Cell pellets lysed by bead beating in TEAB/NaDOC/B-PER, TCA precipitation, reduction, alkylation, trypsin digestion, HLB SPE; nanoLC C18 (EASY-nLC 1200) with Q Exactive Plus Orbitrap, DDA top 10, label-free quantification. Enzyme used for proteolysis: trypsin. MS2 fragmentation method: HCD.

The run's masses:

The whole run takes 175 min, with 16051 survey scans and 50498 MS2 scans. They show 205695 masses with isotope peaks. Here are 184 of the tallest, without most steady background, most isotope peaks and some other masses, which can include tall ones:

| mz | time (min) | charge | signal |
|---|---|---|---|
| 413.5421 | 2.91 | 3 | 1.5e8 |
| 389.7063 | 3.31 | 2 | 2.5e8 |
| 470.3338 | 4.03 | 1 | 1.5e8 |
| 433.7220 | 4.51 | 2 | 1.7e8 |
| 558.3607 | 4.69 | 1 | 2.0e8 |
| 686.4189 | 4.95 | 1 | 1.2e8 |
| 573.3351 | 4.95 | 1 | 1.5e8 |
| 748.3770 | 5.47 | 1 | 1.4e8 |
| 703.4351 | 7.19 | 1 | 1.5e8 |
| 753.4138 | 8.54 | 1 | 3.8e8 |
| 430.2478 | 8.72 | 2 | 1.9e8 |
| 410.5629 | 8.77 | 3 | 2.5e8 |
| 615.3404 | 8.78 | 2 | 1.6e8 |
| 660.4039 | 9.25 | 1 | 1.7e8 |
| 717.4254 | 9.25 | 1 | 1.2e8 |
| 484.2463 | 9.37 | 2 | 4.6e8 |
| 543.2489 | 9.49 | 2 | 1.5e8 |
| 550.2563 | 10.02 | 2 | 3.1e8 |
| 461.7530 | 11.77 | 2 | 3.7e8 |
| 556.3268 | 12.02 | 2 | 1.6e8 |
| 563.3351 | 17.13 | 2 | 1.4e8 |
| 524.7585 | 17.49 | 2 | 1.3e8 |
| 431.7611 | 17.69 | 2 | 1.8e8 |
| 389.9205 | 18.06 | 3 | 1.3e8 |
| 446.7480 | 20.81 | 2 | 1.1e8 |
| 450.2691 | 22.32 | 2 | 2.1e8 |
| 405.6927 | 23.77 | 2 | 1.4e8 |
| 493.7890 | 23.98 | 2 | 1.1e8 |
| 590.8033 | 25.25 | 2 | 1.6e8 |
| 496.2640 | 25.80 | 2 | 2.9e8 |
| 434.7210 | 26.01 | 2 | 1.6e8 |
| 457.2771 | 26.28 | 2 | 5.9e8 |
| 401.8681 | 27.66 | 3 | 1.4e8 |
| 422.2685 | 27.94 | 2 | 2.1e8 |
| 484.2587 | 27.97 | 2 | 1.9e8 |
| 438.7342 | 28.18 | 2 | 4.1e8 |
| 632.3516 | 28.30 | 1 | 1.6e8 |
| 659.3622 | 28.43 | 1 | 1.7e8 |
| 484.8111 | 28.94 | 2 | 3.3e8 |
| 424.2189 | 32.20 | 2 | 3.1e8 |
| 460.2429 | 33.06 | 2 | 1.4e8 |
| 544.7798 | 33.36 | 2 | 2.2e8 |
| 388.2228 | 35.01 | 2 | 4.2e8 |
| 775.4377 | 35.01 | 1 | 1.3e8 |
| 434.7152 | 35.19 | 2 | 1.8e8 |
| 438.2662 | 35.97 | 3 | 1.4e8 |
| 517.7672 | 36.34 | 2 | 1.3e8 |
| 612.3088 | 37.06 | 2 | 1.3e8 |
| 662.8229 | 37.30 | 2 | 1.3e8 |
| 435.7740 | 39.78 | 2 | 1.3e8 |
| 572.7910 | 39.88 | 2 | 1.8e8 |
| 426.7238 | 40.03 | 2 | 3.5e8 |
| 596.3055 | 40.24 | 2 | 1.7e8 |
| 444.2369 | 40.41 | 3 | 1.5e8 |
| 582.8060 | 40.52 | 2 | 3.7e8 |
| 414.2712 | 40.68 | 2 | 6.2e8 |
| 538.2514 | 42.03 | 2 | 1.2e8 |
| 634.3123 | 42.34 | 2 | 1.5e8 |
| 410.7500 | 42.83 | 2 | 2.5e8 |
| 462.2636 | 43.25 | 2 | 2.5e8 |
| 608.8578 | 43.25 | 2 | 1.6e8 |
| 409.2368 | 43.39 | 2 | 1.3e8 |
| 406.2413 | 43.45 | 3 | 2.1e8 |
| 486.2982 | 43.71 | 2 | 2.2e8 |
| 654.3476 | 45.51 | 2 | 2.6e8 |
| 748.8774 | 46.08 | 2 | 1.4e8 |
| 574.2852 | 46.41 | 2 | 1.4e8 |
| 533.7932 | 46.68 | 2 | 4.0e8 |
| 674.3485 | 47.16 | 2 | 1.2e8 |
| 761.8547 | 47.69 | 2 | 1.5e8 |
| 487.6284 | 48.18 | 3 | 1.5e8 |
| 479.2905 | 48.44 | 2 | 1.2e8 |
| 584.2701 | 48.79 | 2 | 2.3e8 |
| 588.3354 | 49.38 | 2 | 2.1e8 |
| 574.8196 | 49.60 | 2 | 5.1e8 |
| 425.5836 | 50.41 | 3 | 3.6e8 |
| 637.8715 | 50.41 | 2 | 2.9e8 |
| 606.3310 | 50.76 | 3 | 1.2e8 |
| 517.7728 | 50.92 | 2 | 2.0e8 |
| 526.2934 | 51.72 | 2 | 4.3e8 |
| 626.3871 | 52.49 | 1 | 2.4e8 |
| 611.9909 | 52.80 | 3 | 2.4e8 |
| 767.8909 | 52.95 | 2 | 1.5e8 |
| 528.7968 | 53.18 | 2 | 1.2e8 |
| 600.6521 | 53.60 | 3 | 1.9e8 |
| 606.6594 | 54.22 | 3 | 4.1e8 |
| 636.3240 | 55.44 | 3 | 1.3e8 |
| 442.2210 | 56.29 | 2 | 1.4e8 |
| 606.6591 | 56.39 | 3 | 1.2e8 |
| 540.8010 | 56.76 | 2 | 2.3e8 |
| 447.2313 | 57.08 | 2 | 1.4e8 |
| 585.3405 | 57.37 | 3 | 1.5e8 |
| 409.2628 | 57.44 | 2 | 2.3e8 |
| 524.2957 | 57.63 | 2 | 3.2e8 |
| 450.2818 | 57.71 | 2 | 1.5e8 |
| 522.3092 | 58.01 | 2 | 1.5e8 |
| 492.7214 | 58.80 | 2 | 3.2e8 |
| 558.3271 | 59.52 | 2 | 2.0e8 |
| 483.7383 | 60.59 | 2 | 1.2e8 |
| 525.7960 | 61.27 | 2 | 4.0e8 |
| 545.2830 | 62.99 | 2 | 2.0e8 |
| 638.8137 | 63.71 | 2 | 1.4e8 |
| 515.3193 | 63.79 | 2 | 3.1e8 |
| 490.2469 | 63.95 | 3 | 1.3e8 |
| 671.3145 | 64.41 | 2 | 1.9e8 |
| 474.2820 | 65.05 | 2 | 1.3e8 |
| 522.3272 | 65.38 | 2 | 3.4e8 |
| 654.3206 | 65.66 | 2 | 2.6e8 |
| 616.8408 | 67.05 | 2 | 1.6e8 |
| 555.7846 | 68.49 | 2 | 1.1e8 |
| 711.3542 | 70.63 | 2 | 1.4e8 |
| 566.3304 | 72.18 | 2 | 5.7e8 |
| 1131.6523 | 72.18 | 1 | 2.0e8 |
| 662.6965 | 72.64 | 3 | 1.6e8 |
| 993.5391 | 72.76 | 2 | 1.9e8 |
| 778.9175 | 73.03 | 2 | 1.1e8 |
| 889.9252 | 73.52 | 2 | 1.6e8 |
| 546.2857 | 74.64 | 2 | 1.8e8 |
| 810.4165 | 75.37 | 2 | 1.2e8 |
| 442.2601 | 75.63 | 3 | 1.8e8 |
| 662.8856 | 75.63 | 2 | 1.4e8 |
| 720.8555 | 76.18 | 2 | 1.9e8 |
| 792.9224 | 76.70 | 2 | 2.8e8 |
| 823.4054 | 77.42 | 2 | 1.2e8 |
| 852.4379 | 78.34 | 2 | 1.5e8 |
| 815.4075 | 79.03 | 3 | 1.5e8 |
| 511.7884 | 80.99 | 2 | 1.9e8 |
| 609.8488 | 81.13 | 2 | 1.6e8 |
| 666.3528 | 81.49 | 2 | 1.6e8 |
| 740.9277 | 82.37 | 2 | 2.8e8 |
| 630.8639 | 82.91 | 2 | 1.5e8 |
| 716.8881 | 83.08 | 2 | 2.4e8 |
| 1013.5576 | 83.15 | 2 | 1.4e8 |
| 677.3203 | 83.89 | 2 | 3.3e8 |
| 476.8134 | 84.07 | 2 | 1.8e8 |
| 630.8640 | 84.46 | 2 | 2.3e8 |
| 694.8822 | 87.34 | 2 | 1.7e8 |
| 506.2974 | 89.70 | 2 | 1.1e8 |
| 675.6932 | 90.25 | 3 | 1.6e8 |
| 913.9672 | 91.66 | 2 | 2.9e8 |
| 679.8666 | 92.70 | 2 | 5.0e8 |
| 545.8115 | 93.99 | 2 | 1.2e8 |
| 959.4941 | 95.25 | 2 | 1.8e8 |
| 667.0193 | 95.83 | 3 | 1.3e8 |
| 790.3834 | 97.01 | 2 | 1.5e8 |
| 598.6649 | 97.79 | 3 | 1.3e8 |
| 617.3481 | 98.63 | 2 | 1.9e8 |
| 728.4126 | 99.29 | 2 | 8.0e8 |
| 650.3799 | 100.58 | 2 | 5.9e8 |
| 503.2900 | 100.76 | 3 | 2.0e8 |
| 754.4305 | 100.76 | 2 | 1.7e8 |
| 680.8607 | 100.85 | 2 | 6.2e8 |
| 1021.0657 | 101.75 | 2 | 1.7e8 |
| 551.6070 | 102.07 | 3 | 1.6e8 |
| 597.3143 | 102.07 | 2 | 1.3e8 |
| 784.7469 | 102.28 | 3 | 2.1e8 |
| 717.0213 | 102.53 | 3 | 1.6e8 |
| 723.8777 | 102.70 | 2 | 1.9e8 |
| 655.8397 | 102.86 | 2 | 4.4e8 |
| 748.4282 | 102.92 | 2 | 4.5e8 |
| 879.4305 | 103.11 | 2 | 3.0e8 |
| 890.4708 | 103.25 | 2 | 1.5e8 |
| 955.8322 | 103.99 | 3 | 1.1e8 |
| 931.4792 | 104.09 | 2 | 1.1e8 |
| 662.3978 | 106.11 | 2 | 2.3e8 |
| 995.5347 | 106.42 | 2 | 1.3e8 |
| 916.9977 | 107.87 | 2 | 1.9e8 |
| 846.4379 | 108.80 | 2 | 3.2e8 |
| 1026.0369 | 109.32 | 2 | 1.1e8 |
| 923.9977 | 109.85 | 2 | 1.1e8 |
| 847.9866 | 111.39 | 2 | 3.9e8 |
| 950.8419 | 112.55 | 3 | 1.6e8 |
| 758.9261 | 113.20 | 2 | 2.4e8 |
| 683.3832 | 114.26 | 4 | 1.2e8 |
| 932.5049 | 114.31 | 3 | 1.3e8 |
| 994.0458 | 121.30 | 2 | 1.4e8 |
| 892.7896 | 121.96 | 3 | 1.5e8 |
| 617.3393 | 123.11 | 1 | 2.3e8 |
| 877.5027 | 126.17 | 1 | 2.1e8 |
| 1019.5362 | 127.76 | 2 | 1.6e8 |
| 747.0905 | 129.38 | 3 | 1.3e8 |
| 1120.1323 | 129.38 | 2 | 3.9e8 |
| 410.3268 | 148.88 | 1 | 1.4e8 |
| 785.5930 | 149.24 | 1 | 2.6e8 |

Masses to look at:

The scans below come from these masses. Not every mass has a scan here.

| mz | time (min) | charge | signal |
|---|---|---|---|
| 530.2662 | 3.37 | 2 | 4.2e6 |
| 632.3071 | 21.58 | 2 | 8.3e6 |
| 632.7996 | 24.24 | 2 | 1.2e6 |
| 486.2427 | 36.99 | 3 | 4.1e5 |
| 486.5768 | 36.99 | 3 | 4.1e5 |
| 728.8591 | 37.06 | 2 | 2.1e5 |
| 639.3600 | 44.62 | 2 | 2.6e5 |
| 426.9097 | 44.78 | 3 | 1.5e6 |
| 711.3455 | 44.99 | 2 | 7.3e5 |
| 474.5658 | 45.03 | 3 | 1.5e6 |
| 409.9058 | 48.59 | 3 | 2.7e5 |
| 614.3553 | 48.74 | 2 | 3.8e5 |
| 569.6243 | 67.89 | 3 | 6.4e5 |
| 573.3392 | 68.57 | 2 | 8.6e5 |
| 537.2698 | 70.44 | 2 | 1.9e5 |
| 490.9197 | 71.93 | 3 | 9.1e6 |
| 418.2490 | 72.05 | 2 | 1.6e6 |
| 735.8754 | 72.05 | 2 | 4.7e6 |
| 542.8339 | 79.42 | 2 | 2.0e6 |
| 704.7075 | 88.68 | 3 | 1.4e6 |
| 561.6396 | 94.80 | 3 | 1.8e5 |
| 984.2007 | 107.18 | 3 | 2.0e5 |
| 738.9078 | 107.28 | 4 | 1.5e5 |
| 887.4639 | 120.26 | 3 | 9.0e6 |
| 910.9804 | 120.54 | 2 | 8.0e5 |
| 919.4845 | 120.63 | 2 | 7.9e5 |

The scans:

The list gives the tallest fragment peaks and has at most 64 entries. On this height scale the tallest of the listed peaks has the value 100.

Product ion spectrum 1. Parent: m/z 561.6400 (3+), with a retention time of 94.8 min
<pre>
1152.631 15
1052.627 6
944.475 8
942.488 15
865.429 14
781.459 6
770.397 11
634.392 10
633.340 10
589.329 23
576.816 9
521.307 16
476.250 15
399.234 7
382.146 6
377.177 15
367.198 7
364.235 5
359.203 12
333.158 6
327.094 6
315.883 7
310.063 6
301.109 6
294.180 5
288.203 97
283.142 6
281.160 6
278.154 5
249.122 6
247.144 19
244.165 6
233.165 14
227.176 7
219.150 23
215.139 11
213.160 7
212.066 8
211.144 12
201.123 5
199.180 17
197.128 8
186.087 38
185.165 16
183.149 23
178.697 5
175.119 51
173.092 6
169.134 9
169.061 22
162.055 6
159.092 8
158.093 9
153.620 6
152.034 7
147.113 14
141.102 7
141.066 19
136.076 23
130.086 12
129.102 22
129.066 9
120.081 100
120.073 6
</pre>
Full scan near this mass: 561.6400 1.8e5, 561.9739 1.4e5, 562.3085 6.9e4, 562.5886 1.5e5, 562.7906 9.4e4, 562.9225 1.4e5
Peak labels: 120.08 imm. F, 158.09 a2, 169.06 b2-NH3, 169.13 int(VP-CO), 173.09 int(TA), 175.12 y1, 183.15 int(PI-CO), 186.09 b2, 197.13 int(VP), 211.14 int(PI), 215.14 int(IT), 219.15 int(FV-CO), 247.14 int(FV), 288.20 y2, 333.16 b3, 576.82 y10++, 633.34 y5, 770.40 y6, 942.49 y8, 1152.63 y10
Putative peptide: GQFVVPITAHMVDIR (confidence 99%)

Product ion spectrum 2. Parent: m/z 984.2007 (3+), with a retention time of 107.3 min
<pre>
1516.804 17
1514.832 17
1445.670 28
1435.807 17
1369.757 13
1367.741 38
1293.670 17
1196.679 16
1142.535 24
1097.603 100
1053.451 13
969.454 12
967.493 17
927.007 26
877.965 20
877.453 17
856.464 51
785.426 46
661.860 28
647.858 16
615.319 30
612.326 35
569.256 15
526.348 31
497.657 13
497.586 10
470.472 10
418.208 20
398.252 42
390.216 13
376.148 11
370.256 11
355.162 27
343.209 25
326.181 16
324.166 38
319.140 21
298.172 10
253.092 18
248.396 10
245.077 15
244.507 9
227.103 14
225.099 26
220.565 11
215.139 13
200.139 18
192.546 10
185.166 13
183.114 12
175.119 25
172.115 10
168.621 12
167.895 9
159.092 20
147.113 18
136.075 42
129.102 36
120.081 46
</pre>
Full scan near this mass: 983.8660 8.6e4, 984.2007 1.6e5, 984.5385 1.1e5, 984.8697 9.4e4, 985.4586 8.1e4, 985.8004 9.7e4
Peak labels: 120.08 imm. F, 175.12 y1, 227.10 int(PE), 245.08 int(DE), 319.14 int(FGN), 326.18 y3-NH3, 343.21 y3, 355.16 int(PEQ), 370.26 a4, 398.25 b4, 418.21 int(FGNV), 526.35 b5, 569.26 int(PEQVD), 612.33 b11++, 615.32 y6, 661.86 b12++, 785.43 y8, 856.46 y9, 877.45 b16++, 927.01 b17++, 967.49 y10-NH3, 1097.60 y11, 1196.68 y12, 1293.67 y13-NH3, 1367.74 y14, 1435.81 b13, 1514.83 y15
Putative peptide: RAGIKPEQVDEVIFGNVIQAGLGQSPAR with an M+1 precursor (confidence 90%)

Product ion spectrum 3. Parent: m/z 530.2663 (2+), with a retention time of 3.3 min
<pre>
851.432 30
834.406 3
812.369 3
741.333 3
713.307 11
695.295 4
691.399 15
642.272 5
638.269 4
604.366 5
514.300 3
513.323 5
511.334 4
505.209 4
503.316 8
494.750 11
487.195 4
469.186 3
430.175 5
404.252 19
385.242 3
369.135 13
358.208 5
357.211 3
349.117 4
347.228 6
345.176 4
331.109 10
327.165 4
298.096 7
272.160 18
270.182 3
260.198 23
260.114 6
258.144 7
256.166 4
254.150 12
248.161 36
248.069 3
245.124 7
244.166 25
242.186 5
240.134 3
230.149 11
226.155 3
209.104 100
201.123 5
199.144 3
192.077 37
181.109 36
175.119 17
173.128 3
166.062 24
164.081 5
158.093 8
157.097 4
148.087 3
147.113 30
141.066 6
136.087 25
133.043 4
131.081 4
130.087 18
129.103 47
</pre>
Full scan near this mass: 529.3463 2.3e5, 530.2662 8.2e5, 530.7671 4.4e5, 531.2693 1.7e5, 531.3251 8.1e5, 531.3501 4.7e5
Peak labels: 129.10 y1-H2O, 130.09 y1-NH3, 133.04 imm. C(cam), 147.11 y1, 157.10 int(VG), 173.13 int(TV-CO), 181.11 a2, 201.12 int(TV), 209.10 b2, 230.15 y2-H2O, 240.13 int(TVG-H2O), 248.07 int(C[+57.0215]S), 248.16 y2, 256.17 int(VGV), 258.14 int(TVG), 298.10 int(HC[+57.0215]), 331.11 int(C[+57.0215]ST-H2O), 345.18 int(STVG), 347.23 y3, 349.12 int(C[+57.0215]ST), 357.21 int(TVGV), 369.14 b3, 404.25 y4, 494.75 y9++, 503.32 y5, 604.37 y6, 638.27 b6-H2O, 691.40 y7, 695.30 b7-H2O, 713.31 b7, 812.37 b8, 834.41 y8-NH3, 851.43 y8
Putative peptide: AHC[+57.0215]STVGVTK (confidence 99%)

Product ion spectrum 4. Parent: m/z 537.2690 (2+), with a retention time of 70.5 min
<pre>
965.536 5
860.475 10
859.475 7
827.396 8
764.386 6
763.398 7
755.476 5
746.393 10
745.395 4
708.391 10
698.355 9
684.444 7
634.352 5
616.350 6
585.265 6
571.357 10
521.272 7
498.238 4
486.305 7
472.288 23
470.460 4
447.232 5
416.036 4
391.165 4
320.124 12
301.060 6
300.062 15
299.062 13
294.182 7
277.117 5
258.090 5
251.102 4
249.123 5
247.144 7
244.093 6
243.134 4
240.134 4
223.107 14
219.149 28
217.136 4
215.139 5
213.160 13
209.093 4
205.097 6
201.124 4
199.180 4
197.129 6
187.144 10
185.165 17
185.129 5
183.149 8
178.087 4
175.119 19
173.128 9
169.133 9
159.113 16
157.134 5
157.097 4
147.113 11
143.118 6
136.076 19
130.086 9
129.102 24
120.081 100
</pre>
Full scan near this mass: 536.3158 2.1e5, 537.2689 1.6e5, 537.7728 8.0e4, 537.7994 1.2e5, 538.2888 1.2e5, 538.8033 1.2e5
Peak labels: 120.08 imm. F, 129.10 y1-H2O, 130.09 y1-NH3, 147.11 y1, 219.15 a2, 247.14 b2, 294.18 y2, 498.24 y4, 521.27 y5-CH4SO, 585.27 y5, 634.35 y6-CH4SO, 698.36 y6, 763.40 y7-CH4SO, 827.40 y7
Putative peptide: VFELSGM[+15.9949]FK (confidence 99%)

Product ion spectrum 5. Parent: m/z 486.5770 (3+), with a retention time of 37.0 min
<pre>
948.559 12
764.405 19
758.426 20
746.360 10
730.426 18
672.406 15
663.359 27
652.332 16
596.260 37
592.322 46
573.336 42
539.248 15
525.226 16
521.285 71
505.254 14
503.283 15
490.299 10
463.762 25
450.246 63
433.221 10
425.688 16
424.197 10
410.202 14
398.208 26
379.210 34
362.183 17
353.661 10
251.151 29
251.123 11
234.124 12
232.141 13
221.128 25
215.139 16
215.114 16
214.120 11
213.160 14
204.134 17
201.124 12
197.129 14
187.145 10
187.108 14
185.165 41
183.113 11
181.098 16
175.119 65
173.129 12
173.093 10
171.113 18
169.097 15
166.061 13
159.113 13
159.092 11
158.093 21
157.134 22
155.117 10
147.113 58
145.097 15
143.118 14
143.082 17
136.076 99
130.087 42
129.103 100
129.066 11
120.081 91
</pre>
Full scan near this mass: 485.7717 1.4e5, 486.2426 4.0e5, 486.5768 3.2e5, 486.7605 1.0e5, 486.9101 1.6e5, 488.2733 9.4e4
Peak labels: 120.08 imm. F, 158.09 y1-NH3, 175.12 y1, 214.12 int(AAA), 215.11 y2-NH3, 232.14 y2, 251.15 b2, 362.18 y3-NH3, 379.21 y3, 424.20 b8-H2O++, 433.22 y4-NH3, 450.25 y4, 521.29 y5, 525.23 b4, 592.32 y6, 596.26 b5, 663.36 y7, 764.41 y8
Putative peptide: IHNC[+57.0215]APTAAAAFGR with an M+1 precursor (confidence 99%)

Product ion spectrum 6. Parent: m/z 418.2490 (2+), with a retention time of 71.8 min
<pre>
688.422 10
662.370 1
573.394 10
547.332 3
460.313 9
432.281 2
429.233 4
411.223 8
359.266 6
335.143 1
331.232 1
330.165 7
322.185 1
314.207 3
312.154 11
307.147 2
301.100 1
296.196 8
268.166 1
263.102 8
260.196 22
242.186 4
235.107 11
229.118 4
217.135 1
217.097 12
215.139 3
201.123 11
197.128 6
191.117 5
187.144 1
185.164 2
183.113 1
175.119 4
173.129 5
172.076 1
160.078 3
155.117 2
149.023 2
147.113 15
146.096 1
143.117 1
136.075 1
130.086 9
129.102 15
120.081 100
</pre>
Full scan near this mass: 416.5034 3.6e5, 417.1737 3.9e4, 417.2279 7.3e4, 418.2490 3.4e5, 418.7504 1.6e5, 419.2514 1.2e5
Peak labels: 120.08 imm. F, 129.10 y1-H2O, 130.09 y1-NH3, 147.11 y1, 173.13 int(TV-CO), 183.11 int(TV-H2O), 187.14 int(IT-CO), 197.13 int(IT-H2O), 201.12 int(TV), 215.14 int(IT), 229.12 int(DI), 235.11 a2, 242.19 y2-H2O, 260.20 y2, 263.10 b2, 296.20 int(ITV-H2O), 312.15 int(DIT-H2O), 314.21 int(ITV), 330.17 int(DIT), 359.27 y3, 429.23 int(DITV), 460.31 y4, 573.39 y5, 688.42 y6
Putative peptide: FDITVLK (confidence 99%)

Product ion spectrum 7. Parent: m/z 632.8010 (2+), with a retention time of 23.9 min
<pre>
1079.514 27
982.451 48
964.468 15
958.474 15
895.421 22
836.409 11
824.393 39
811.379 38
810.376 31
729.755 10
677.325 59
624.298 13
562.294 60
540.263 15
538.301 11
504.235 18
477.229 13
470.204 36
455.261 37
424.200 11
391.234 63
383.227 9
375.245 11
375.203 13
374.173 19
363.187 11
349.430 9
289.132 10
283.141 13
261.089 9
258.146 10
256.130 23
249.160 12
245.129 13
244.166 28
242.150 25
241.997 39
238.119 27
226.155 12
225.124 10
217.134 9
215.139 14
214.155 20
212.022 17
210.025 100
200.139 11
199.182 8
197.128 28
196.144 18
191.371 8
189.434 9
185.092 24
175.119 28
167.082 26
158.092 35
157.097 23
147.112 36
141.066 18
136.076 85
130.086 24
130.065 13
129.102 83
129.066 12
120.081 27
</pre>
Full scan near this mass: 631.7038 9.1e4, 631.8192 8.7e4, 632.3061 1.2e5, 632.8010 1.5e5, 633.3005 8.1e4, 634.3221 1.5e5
Peak labels: 120.08 imm. F, 158.09 a2, 175.12 y1, 238.12 int(APS-H2O), 256.13 int(APS), 283.14 b3, 540.26 y10++, 562.29 y5, 624.30 p-NH3++, 677.33 y6, 824.39 y7, 895.42 y8, 982.45 y9, 1079.51 y10
Putative peptide: NAPSAFN[+0.9840]SQTAR (confidence 99%)

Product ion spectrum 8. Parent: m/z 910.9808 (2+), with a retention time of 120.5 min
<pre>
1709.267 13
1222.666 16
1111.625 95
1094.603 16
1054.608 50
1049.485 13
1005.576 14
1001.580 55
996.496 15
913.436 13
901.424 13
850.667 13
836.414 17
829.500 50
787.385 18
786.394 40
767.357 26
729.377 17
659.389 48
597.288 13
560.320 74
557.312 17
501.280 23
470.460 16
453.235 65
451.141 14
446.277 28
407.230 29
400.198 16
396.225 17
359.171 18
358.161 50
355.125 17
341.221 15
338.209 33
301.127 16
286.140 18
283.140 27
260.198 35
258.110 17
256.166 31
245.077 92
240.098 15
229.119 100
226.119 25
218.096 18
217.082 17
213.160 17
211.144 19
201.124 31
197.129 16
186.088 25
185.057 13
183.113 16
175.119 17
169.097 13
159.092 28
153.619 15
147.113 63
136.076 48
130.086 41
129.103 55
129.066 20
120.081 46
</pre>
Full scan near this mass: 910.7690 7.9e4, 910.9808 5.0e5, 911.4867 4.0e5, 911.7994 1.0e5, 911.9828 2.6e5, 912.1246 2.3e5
Peak labels: 129.10 y1-H2O, 130.09 y1-NH3, 147.11 y1, 159.09 imm. W, 197.13 a2, 260.20 y2, 283.14 int(QGP), 338.21 b3, 358.16 int(LDE), 396.23 int(PQGL), 400.20 int(VNW), 446.28 y3, 453.24 b4, 560.32 y4, 659.39 y5, 767.36 b7, 829.50 y7, 1049.49 b10, 1054.61 y9, 1094.60 y10-NH3, 1111.63 y10, 1222.67 y11-NH3
Putative peptide: [-17.0265]-QILDEQGPQGLVNWIK (confidence 99%)

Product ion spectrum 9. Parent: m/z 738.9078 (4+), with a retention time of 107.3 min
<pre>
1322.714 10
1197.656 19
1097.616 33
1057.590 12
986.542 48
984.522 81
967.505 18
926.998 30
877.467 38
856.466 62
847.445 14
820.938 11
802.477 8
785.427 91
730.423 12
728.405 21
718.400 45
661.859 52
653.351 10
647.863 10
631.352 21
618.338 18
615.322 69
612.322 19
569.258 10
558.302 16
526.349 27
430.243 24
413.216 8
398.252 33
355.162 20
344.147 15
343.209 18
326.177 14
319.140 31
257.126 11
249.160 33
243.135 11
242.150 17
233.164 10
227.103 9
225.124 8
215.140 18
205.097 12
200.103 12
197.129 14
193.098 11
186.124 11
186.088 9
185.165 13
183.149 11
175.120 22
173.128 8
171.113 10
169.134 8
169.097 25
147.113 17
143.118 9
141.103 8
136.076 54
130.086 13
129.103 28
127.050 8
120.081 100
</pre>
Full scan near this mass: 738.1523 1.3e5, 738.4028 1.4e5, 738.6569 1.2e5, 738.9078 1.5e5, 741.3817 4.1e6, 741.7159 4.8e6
Peak labels: 120.08 imm. F, 141.10 int(PA-CO), 143.12 int(GI-CO), 169.10 int(PA), 171.11 int(GI), 175.12 y1, 186.09 int(GQ), 200.10 int(QA), 205.10 int(FG), 227.10 int(PE), 242.15 int(IQ), 257.13 int(QAG), 319.14 int(FGN), 343.21 y3, 344.15 int(VDE), 355.16 int(PEQ), 398.25 b4, 413.22 y4-NH3, 430.24 y4, 526.35 b5, 558.30 y5, 569.26 int(PEQVD), 612.32 b11++, 615.32 y6, 618.34 b17+++, 653.35 b12-NH3++, 661.86 b12++, 718.40 b13++, 728.41 y7, 785.43 y8, 856.47 y9, 877.47 b16++, 927.00 b17++, 967.51 y10-NH3, 984.52 y10, 1097.62 y11, 1322.71 b12
Putative peptide: RAGIKPEQVDEVIFGNVIQAGLGQSPAR with an M+3 precursor (confidence 99%)

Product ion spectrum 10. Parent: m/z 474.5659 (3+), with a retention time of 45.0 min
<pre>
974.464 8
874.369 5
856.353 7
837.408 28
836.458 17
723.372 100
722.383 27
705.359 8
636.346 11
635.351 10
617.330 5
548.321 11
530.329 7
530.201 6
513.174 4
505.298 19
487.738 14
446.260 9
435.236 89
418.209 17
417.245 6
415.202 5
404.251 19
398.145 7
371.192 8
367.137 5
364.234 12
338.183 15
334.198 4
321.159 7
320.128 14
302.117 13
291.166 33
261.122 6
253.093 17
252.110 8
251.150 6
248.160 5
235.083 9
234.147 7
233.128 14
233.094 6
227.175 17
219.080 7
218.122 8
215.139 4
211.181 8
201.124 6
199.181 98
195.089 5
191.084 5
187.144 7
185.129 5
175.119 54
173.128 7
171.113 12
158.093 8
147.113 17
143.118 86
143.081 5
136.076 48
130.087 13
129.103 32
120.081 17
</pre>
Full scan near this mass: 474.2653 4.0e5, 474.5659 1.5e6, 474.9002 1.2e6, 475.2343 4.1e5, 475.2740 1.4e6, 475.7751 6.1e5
Peak labels: 136.08 imm. Y, 143.12 a2, 158.09 y1-NH3, 171.11 b2, 173.13 int(SL-CO), 175.12 y1, 201.12 int(SL), 218.12 y3++, 233.13 int(PY-CO), 252.11 int(NH), 253.09 int(HD), 261.12 int(PY), 321.16 y2-NH3, 338.18 y2, 367.14 int(NHD), 418.21 y3-NH3, 435.24 y3, 487.74 y8++, 530.20 int(YNHD), 548.32 y4, 635.35 y5, 705.36 y6-NH3, 722.38 y6, 837.41 y7, 856.35 b8-H2O, 874.37 b8, 974.46 y8
Putative peptide: GLYNHDSSLPYR (confidence 99%)

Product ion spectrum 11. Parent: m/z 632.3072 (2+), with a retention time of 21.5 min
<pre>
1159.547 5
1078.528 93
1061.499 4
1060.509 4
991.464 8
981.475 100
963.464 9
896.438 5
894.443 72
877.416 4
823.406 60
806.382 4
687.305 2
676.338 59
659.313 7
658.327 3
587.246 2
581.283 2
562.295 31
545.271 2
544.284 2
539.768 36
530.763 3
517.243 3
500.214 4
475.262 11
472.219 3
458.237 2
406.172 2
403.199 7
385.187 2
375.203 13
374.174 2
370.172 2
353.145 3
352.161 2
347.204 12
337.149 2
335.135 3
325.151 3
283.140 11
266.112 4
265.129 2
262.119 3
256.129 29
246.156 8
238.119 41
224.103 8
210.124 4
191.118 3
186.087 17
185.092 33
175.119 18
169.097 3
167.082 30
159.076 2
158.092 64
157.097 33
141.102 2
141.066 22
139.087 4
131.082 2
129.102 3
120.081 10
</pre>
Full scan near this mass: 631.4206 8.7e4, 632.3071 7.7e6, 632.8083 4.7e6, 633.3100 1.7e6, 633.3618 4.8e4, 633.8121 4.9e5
Compared with scan 7, the neutral mass is about 0.99 Da lighter. Shared peaks include scan 7's b3, y1 and y5. Shifted by that mass: that scan's y6 to 676.34, y7 to 823.41, y8 to 894.44, y9 to 981.48, y10 to 1078.53.
Peak labels: 120.08 imm. F, 131.08 int(SA-CO), 141.07 int(SA-H2O), 141.10 int(AP-CO), 157.10 int(PS-CO), 158.09 a2, 159.08 int(SA), 167.08 int(PS-H2O), 169.10 int(AP), 175.12 y1, 185.09 int(PS), 186.09 b2, 238.12 int(APS-H2O), 246.16 y2, 256.13 int(APS), 262.12 int(FN), 265.13 b3-H2O, 266.11 b3-NH3, 283.14 b3, 347.20 y3, 352.16 b4-H2O, 353.15 b4-NH3, 370.17 b4, 403.20 y7-H2O++, 458.24 y4-NH3, 475.26 y4, 517.24 int(PSAFN), 530.76 y10-H2O++, 539.77 y10++, 544.28 y5-H2O, 545.27 y5-NH3, 562.30 y5, 658.33 y6-H2O, 659.31 y6-NH3, 676.34 y6, 806.38 y7-NH3, 823.41 y7, 877.42 y8-NH3, 894.44 y8, 963.46 y9-H2O, 981.48 y9, 1060.51 y10-H2O, 1061.50 y10-NH3, 1078.53 y10
Putative peptide: NAPSAFNSQTAR (confidence 99%)

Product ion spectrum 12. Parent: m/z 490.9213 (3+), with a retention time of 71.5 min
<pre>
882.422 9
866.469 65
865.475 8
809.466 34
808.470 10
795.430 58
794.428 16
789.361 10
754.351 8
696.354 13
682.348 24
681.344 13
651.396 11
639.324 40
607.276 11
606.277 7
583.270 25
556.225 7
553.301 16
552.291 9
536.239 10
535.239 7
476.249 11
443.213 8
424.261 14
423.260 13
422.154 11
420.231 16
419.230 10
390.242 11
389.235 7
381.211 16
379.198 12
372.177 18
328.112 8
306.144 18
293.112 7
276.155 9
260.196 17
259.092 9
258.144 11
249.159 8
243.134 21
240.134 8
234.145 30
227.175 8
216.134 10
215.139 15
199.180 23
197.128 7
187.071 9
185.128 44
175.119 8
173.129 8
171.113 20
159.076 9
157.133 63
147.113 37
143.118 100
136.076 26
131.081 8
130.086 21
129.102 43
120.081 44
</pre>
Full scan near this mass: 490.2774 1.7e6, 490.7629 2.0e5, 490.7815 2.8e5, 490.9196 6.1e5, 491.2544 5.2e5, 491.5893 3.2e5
Peak labels: 120.08 imm. F, 129.10 y1-H2O, 130.09 y1-NH3, 136.08 imm. Y, 147.11 y1, 216.13 y2-H2O, 234.15 y2, 379.20 b3, 381.21 y3, 476.25 b4, 583.27 y5, 696.35 y6, 882.42 y8
Putative peptide: KYSPIGELSDFSK (confidence 99%)

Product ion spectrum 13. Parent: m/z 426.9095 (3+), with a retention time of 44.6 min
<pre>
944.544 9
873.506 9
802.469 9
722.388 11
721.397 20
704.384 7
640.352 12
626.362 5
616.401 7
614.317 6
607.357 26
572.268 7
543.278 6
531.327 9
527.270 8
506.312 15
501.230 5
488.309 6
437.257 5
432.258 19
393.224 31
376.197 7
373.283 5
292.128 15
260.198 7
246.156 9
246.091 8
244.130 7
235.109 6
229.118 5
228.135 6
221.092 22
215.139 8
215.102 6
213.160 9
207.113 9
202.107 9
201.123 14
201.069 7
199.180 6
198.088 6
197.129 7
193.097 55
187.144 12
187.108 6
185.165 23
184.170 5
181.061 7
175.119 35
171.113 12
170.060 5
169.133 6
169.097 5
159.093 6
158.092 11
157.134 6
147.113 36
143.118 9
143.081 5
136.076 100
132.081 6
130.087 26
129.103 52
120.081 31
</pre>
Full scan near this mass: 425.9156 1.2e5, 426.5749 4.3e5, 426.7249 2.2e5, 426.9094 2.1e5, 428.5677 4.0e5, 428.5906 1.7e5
Peak labels: 129.10 y1-H2O, 130.09 y1-NH3, 136.08 imm. Y, 143.12 a2, 147.11 y1, 171.11 b2, 187.14 y3++, 260.20 y2, 292.13 int(GYA), 373.28 y3, 393.22 y7-NH3++, 437.26 y8++, 488.31 y4, 616.40 y5, 802.47 y7, 873.51 y8, 944.54 y9
Putative peptide: IGYAAADKDIIK with an M+1 precursor (confidence 99%)

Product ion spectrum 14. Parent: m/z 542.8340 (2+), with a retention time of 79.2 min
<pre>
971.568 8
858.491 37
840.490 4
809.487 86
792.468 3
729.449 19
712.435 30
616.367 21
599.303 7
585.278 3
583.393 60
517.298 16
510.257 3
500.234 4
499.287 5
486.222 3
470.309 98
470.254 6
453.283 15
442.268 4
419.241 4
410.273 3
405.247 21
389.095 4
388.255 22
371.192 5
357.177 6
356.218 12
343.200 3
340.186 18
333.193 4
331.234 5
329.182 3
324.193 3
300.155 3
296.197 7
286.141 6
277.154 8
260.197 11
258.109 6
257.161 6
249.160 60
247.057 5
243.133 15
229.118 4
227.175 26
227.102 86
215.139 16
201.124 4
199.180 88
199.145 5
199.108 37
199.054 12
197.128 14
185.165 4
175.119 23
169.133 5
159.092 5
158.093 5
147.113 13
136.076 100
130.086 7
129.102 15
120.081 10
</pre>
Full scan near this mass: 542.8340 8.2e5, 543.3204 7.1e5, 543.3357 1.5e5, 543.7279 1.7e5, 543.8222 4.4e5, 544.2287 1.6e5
Peak labels: 129.10 y1-H2O, 130.09 y1-NH3, 147.11 y1, 199.18 a2, 227.18 b2, 258.11 int(EGA), 260.20 y2, 286.14 int(VEG), 331.23 y3, 356.22 b3, 357.18 int(VEGA), 371.19 int(EGAL), 388.26 y4, 499.29 y5-H2O, 517.30 y5, 616.37 y6, 729.45 y7, 840.49 y8-H2O, 858.49 y8, 971.57 y9
Putative peptide: IIEIVEGALK (confidence 99%)

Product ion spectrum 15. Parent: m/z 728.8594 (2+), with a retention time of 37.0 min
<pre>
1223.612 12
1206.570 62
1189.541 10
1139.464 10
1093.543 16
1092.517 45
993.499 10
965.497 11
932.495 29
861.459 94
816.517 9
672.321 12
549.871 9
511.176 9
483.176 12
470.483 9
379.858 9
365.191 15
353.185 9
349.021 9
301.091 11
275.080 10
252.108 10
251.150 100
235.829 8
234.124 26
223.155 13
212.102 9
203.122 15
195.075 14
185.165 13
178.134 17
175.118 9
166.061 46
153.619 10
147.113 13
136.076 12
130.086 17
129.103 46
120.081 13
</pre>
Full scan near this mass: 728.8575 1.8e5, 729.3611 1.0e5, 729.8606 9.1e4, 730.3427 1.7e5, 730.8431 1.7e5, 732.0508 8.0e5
Peak labels: 120.08 imm. F, 175.12 y1, 223.16 a2, 251.15 b2, 252.11 int(HN), 275.08 int(NC[+57.0215]), 365.19 b3, 483.18 int(HNC[+57.0215]A), 672.32 y13++, 861.46 y9, 932.50 y10, 1092.52 y11, 1189.54 y12-NH3, 1206.57 y12
Putative peptide: IHNC[+57.0215]APTAAAAFGR (confidence 90%)

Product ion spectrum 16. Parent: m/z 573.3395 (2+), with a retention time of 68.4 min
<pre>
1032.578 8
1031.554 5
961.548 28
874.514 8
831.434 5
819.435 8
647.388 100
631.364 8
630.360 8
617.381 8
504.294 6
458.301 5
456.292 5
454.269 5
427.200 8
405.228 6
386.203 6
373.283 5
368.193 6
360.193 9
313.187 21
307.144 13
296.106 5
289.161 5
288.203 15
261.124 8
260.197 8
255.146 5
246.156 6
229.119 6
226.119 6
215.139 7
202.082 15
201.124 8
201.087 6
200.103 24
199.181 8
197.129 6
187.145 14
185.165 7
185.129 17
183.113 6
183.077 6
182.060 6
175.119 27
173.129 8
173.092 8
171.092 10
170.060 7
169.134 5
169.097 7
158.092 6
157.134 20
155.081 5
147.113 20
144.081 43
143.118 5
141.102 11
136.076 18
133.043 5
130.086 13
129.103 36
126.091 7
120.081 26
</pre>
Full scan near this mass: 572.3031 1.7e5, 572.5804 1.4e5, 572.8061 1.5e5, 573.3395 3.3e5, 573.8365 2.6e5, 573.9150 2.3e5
Peak labels: 136.08 imm. Y, 157.13 a2, 158.09 y1-NH3, 175.12 y1, 185.13 b2, 288.20 y2, 360.19 int(PYV), 368.19 b4-H2O, 386.20 b4, 630.36 y5-NH3, 647.39 y5, 874.51 y7, 961.55 y8, 1032.58 y9
Putative peptide: LASNIPYVIR (confidence 99%)

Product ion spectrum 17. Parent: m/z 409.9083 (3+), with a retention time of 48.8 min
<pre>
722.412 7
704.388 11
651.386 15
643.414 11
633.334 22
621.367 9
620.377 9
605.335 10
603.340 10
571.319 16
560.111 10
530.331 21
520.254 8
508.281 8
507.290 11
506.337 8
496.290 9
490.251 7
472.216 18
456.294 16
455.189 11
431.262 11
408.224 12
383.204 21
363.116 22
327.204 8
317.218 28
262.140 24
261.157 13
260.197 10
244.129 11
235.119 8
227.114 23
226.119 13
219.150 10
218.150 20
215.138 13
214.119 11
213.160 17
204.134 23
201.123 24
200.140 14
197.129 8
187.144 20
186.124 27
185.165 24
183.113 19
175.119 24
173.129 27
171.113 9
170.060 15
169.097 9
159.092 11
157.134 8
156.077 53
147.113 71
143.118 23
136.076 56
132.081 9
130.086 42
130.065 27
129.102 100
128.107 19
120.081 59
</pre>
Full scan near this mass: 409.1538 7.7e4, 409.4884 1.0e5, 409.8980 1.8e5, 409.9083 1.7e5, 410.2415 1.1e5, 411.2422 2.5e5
Peak labels: 129.10 y1-H2O, 130.09 y1-NH3, 147.11 y1, 186.12 y2-H2O, 204.13 y2, 226.12 b2-H2O, 244.13 b2, 317.22 y3, 327.20 int(LVN), 431.26 y4, 455.19 b4-NH3, 472.22 b4, 530.33 y5, 643.41 y6
Putative peptide: DKNNILVNLGK (confidence 99%)

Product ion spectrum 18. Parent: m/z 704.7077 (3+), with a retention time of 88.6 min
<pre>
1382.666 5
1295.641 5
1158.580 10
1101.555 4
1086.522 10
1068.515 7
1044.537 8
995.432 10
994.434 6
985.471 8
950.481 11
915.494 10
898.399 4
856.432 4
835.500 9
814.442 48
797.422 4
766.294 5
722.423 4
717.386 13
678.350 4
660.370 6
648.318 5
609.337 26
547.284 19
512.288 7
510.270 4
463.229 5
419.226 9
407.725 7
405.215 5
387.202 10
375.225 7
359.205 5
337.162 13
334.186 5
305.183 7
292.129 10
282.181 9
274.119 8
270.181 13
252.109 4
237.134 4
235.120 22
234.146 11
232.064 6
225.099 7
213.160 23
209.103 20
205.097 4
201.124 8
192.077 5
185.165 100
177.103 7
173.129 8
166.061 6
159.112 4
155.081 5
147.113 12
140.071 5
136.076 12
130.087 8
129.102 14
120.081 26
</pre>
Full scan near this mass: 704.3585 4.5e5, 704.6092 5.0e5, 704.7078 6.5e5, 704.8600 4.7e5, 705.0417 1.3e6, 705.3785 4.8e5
Peak labels: 120.08 imm. F, 129.10 y1-H2O, 130.09 y1-NH3, 147.11 y1, 155.08 int(PG), 173.13 int(SI-CO), 177.10 int(GF-CO), 185.17 a2, 201.12 int(SI), 205.10 int(GF), 213.16 b2, 225.10 int(SH), 234.15 y2, 252.11 int(HN), 270.18 b3, 274.12 int(GFS-H2O), 292.13 int(GFS), 305.18 y3, 405.22 int(IGFS), 407.73 y9++, 419.23 y4, 510.27 int(PGLGAN), 547.28 y6, 648.32 y13++, 660.37 y7, 717.39 y8, 797.42 y9-NH3, 814.44 y9, 915.49 y10, 950.48 y19++, 1044.54 y11, 1158.58 y12, 1295.64 y13, 1382.67 y14
Putative peptide: VIGFSILSHNETPGLGANASK (confidence 99%)

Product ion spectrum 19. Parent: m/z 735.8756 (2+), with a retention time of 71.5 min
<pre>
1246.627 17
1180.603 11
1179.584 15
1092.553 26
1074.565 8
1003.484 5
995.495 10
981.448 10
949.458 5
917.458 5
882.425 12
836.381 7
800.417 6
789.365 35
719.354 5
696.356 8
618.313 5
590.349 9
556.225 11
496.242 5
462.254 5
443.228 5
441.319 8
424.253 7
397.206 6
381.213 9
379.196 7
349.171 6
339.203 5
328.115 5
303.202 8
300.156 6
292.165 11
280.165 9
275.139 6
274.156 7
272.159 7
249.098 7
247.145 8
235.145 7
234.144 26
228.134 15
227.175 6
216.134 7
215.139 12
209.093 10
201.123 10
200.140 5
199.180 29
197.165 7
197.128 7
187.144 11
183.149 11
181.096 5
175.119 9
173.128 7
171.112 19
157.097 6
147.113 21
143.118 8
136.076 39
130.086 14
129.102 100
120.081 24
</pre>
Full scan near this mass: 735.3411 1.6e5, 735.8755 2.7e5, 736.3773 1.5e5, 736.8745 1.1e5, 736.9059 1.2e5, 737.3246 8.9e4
The same neutral mass as scan 12, in a different charge state and at about the same time. Shared peaks include that scan's b3, y1, y2, y3, y6 and y8.
Peak labels: 120.08 imm. F, 129.10 y1-H2O, 130.09 y1-NH3, 136.08 imm. Y, 147.11 y1, 216.13 y2-H2O, 234.14 y2, 274.16 b2-H2O, 275.14 b2-NH3, 292.17 b2, 300.16 int(IGE), 379.20 b3, 381.21 y3, 397.21 int(PIGE), 496.24 y4, 696.36 y6, 882.43 y8, 995.50 y9, 1092.55 y10, 1179.58 y11
Putative peptide: KYSPIGELSDFSK (confidence 99%)
Further peaks fit a co-eluting peptide: EPVYDFTAEDGVK [z=2] - 303.20 y3, 618.31 y6, 719.35 y7, 981.45 y9

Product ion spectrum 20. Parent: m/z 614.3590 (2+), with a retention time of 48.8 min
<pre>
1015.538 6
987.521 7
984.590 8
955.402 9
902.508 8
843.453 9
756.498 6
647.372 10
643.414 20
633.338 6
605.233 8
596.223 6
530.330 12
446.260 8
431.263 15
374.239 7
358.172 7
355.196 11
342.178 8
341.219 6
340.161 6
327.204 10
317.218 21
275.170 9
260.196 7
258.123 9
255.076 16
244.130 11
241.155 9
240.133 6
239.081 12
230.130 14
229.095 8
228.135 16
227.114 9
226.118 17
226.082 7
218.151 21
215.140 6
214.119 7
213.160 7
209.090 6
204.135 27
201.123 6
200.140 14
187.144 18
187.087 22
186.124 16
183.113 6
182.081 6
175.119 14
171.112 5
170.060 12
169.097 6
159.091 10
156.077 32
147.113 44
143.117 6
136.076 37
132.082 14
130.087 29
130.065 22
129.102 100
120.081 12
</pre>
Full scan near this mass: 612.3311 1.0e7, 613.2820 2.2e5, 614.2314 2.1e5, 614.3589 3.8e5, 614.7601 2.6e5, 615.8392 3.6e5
Same neutral mass as scan 17, at another charge and at about the same time. Recurring here: that scan's b2, y1, y2, y3, y4, y5 and y6.
Peak labels: 129.10 y1-H2O, 130.09 y1-NH3, 147.11 y1, 186.12 y2-H2O, 204.14 y2, 226.12 b2-H2O, 244.13 b2, 317.22 y3, 327.20 int(LVN), 340.16 b3-H2O, 341.22 int(NIL), 342.18 int(NNI), 358.17 b3, 431.26 y4, 530.33 y5, 643.41 y6, 756.50 y7, 984.59 y9
Putative peptide: DKNNILVNLGK (confidence 99%)

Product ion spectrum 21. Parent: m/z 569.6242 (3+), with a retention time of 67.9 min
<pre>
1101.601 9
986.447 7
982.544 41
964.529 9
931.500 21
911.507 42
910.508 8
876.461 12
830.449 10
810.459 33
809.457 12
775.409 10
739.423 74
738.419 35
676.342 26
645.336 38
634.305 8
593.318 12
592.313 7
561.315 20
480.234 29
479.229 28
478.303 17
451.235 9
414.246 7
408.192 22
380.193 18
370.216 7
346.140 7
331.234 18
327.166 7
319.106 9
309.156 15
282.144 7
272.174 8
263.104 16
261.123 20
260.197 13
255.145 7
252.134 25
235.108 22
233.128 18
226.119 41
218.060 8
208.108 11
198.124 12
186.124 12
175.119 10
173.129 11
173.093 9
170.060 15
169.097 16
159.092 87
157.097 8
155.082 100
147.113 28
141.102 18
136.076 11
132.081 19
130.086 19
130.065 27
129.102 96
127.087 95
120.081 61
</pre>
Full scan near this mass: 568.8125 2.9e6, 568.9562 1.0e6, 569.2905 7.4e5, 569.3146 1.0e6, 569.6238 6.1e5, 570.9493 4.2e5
Peak labels: 129.10 a2, 130.09 y1-NH3, 147.11 y1, 157.10 b2, 159.09 imm. W, 319.11 int(TC[+57.0215]G), 645.34 y5, 830.45 y7, 931.50 y8, 1101.60 y10
Putative peptide: GVWTC[+57.0215]GITGKPTNWK with an M+2 precursor (confidence 90%)

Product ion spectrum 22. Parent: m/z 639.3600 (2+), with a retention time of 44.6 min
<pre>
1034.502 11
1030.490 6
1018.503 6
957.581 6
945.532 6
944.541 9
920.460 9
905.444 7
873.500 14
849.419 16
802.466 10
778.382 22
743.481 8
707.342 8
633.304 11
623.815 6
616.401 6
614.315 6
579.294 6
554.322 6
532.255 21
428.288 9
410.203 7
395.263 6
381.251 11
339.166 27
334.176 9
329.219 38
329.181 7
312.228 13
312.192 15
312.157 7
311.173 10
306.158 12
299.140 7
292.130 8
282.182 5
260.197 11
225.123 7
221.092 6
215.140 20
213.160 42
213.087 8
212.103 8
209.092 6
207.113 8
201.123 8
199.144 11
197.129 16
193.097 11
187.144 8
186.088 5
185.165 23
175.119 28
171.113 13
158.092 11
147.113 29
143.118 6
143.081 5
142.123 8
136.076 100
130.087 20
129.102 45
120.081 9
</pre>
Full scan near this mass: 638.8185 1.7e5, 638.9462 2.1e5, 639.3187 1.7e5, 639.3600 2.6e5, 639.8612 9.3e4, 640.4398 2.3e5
Peak labels: 129.10 y1-H2O, 130.09 y1-NH3, 136.08 imm. Y, 143.12 a2, 147.11 y1, 171.11 b2, 260.20 y2, 292.13 int(GYA), 334.18 b3, 616.40 y5, 802.47 y7, 873.50 y8, 905.44 b9, 944.54 y9
Putative peptide: IGYAAADKDIIK (confidence 99%)

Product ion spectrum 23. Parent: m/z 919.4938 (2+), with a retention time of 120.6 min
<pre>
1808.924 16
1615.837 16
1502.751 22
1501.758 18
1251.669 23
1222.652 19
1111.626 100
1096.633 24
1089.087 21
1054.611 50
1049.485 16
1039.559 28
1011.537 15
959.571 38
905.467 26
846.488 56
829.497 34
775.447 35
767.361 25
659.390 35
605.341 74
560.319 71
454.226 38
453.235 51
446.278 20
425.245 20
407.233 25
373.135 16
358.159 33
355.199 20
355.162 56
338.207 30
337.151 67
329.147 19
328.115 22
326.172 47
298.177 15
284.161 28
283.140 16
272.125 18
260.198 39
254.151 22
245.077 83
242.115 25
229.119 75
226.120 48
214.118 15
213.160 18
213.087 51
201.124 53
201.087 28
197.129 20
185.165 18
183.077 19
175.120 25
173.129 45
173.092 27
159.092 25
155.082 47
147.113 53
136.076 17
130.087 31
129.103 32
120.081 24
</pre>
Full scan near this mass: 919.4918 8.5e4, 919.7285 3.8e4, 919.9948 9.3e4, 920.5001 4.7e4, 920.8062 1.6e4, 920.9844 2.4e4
Relative to scan 8, the neutral mass is about 17.03 Da heavier. Recurring here: that scan's y1, y2, y3, y4, y5, y7, y9 and y10.
Peak labels: 129.10 y1-H2O, 130.09 y1-NH3, 147.11 y1, 159.09 imm. W, 260.20 y2, 283.14 int(QGP), 338.21 b3-NH3, 358.16 int(LDE), 373.14 int(DEQ), 446.28 y3, 453.24 b4-NH3, 560.32 y4, 659.39 y5, 767.36 b7-NH3, 829.50 y7, 1049.49 b10-NH3, 1054.61 y9, 1111.63 y10, 1222.65 y11-NH3
Putative peptide: QILDEQGPQGLVNWIK (confidence 99%)

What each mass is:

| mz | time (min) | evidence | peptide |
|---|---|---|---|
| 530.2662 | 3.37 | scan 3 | AHC[+57.0215]STVGVTK |
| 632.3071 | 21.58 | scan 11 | NAPSAFNSQTAR |
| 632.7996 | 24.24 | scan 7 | NAPSAFN[+0.9840]SQTAR |
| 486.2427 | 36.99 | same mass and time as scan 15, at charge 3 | IHNC[+57.0215]APTAAAAFGR |
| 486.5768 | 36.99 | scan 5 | IHNC[+57.0215]APTAAAAFGR with an M+1 precursor |
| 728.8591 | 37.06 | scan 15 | IHNC[+57.0215]APTAAAAFGR |
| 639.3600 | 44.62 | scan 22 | IGYAAADKDIIK |
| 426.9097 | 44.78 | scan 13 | IGYAAADKDIIK with an M+1 precursor |
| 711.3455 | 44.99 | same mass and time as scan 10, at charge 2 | GLYNHDSSLPYR |
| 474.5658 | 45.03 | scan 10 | GLYNHDSSLPYR |
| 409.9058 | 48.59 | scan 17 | DKNNILVNLGK |
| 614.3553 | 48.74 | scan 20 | DKNNILVNLGK |
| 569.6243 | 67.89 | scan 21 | GVWTC[+57.0215]GITGKPTNWK with an M+2 precursor |
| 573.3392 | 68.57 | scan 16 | LASNIPYVIR |
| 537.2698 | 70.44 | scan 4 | VFELSGM[+15.9949]FK |
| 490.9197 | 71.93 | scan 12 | KYSPIGELSDFSK |
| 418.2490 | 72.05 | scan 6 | FDITVLK |
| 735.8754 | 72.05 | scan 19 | KYSPIGELSDFSK |
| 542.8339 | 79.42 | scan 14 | IIEIVEGALK |
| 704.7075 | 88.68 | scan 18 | VIGFSILSHNETPGLGANASK |
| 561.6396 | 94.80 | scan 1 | GQFVVPITAHMVDIR |
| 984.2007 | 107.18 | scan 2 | RAGIKPEQVDEVIFGNVIQAGLGQSPAR with an M+1 precursor |
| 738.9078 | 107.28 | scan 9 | RAGIKPEQVDEVIFGNVIQAGLGQSPAR with an M+3 precursor |
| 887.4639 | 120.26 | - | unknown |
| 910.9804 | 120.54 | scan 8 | [-17.0265]-QILDEQGPQGLVNWIK |
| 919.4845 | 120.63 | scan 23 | QILDEQGPQGLVNWIK |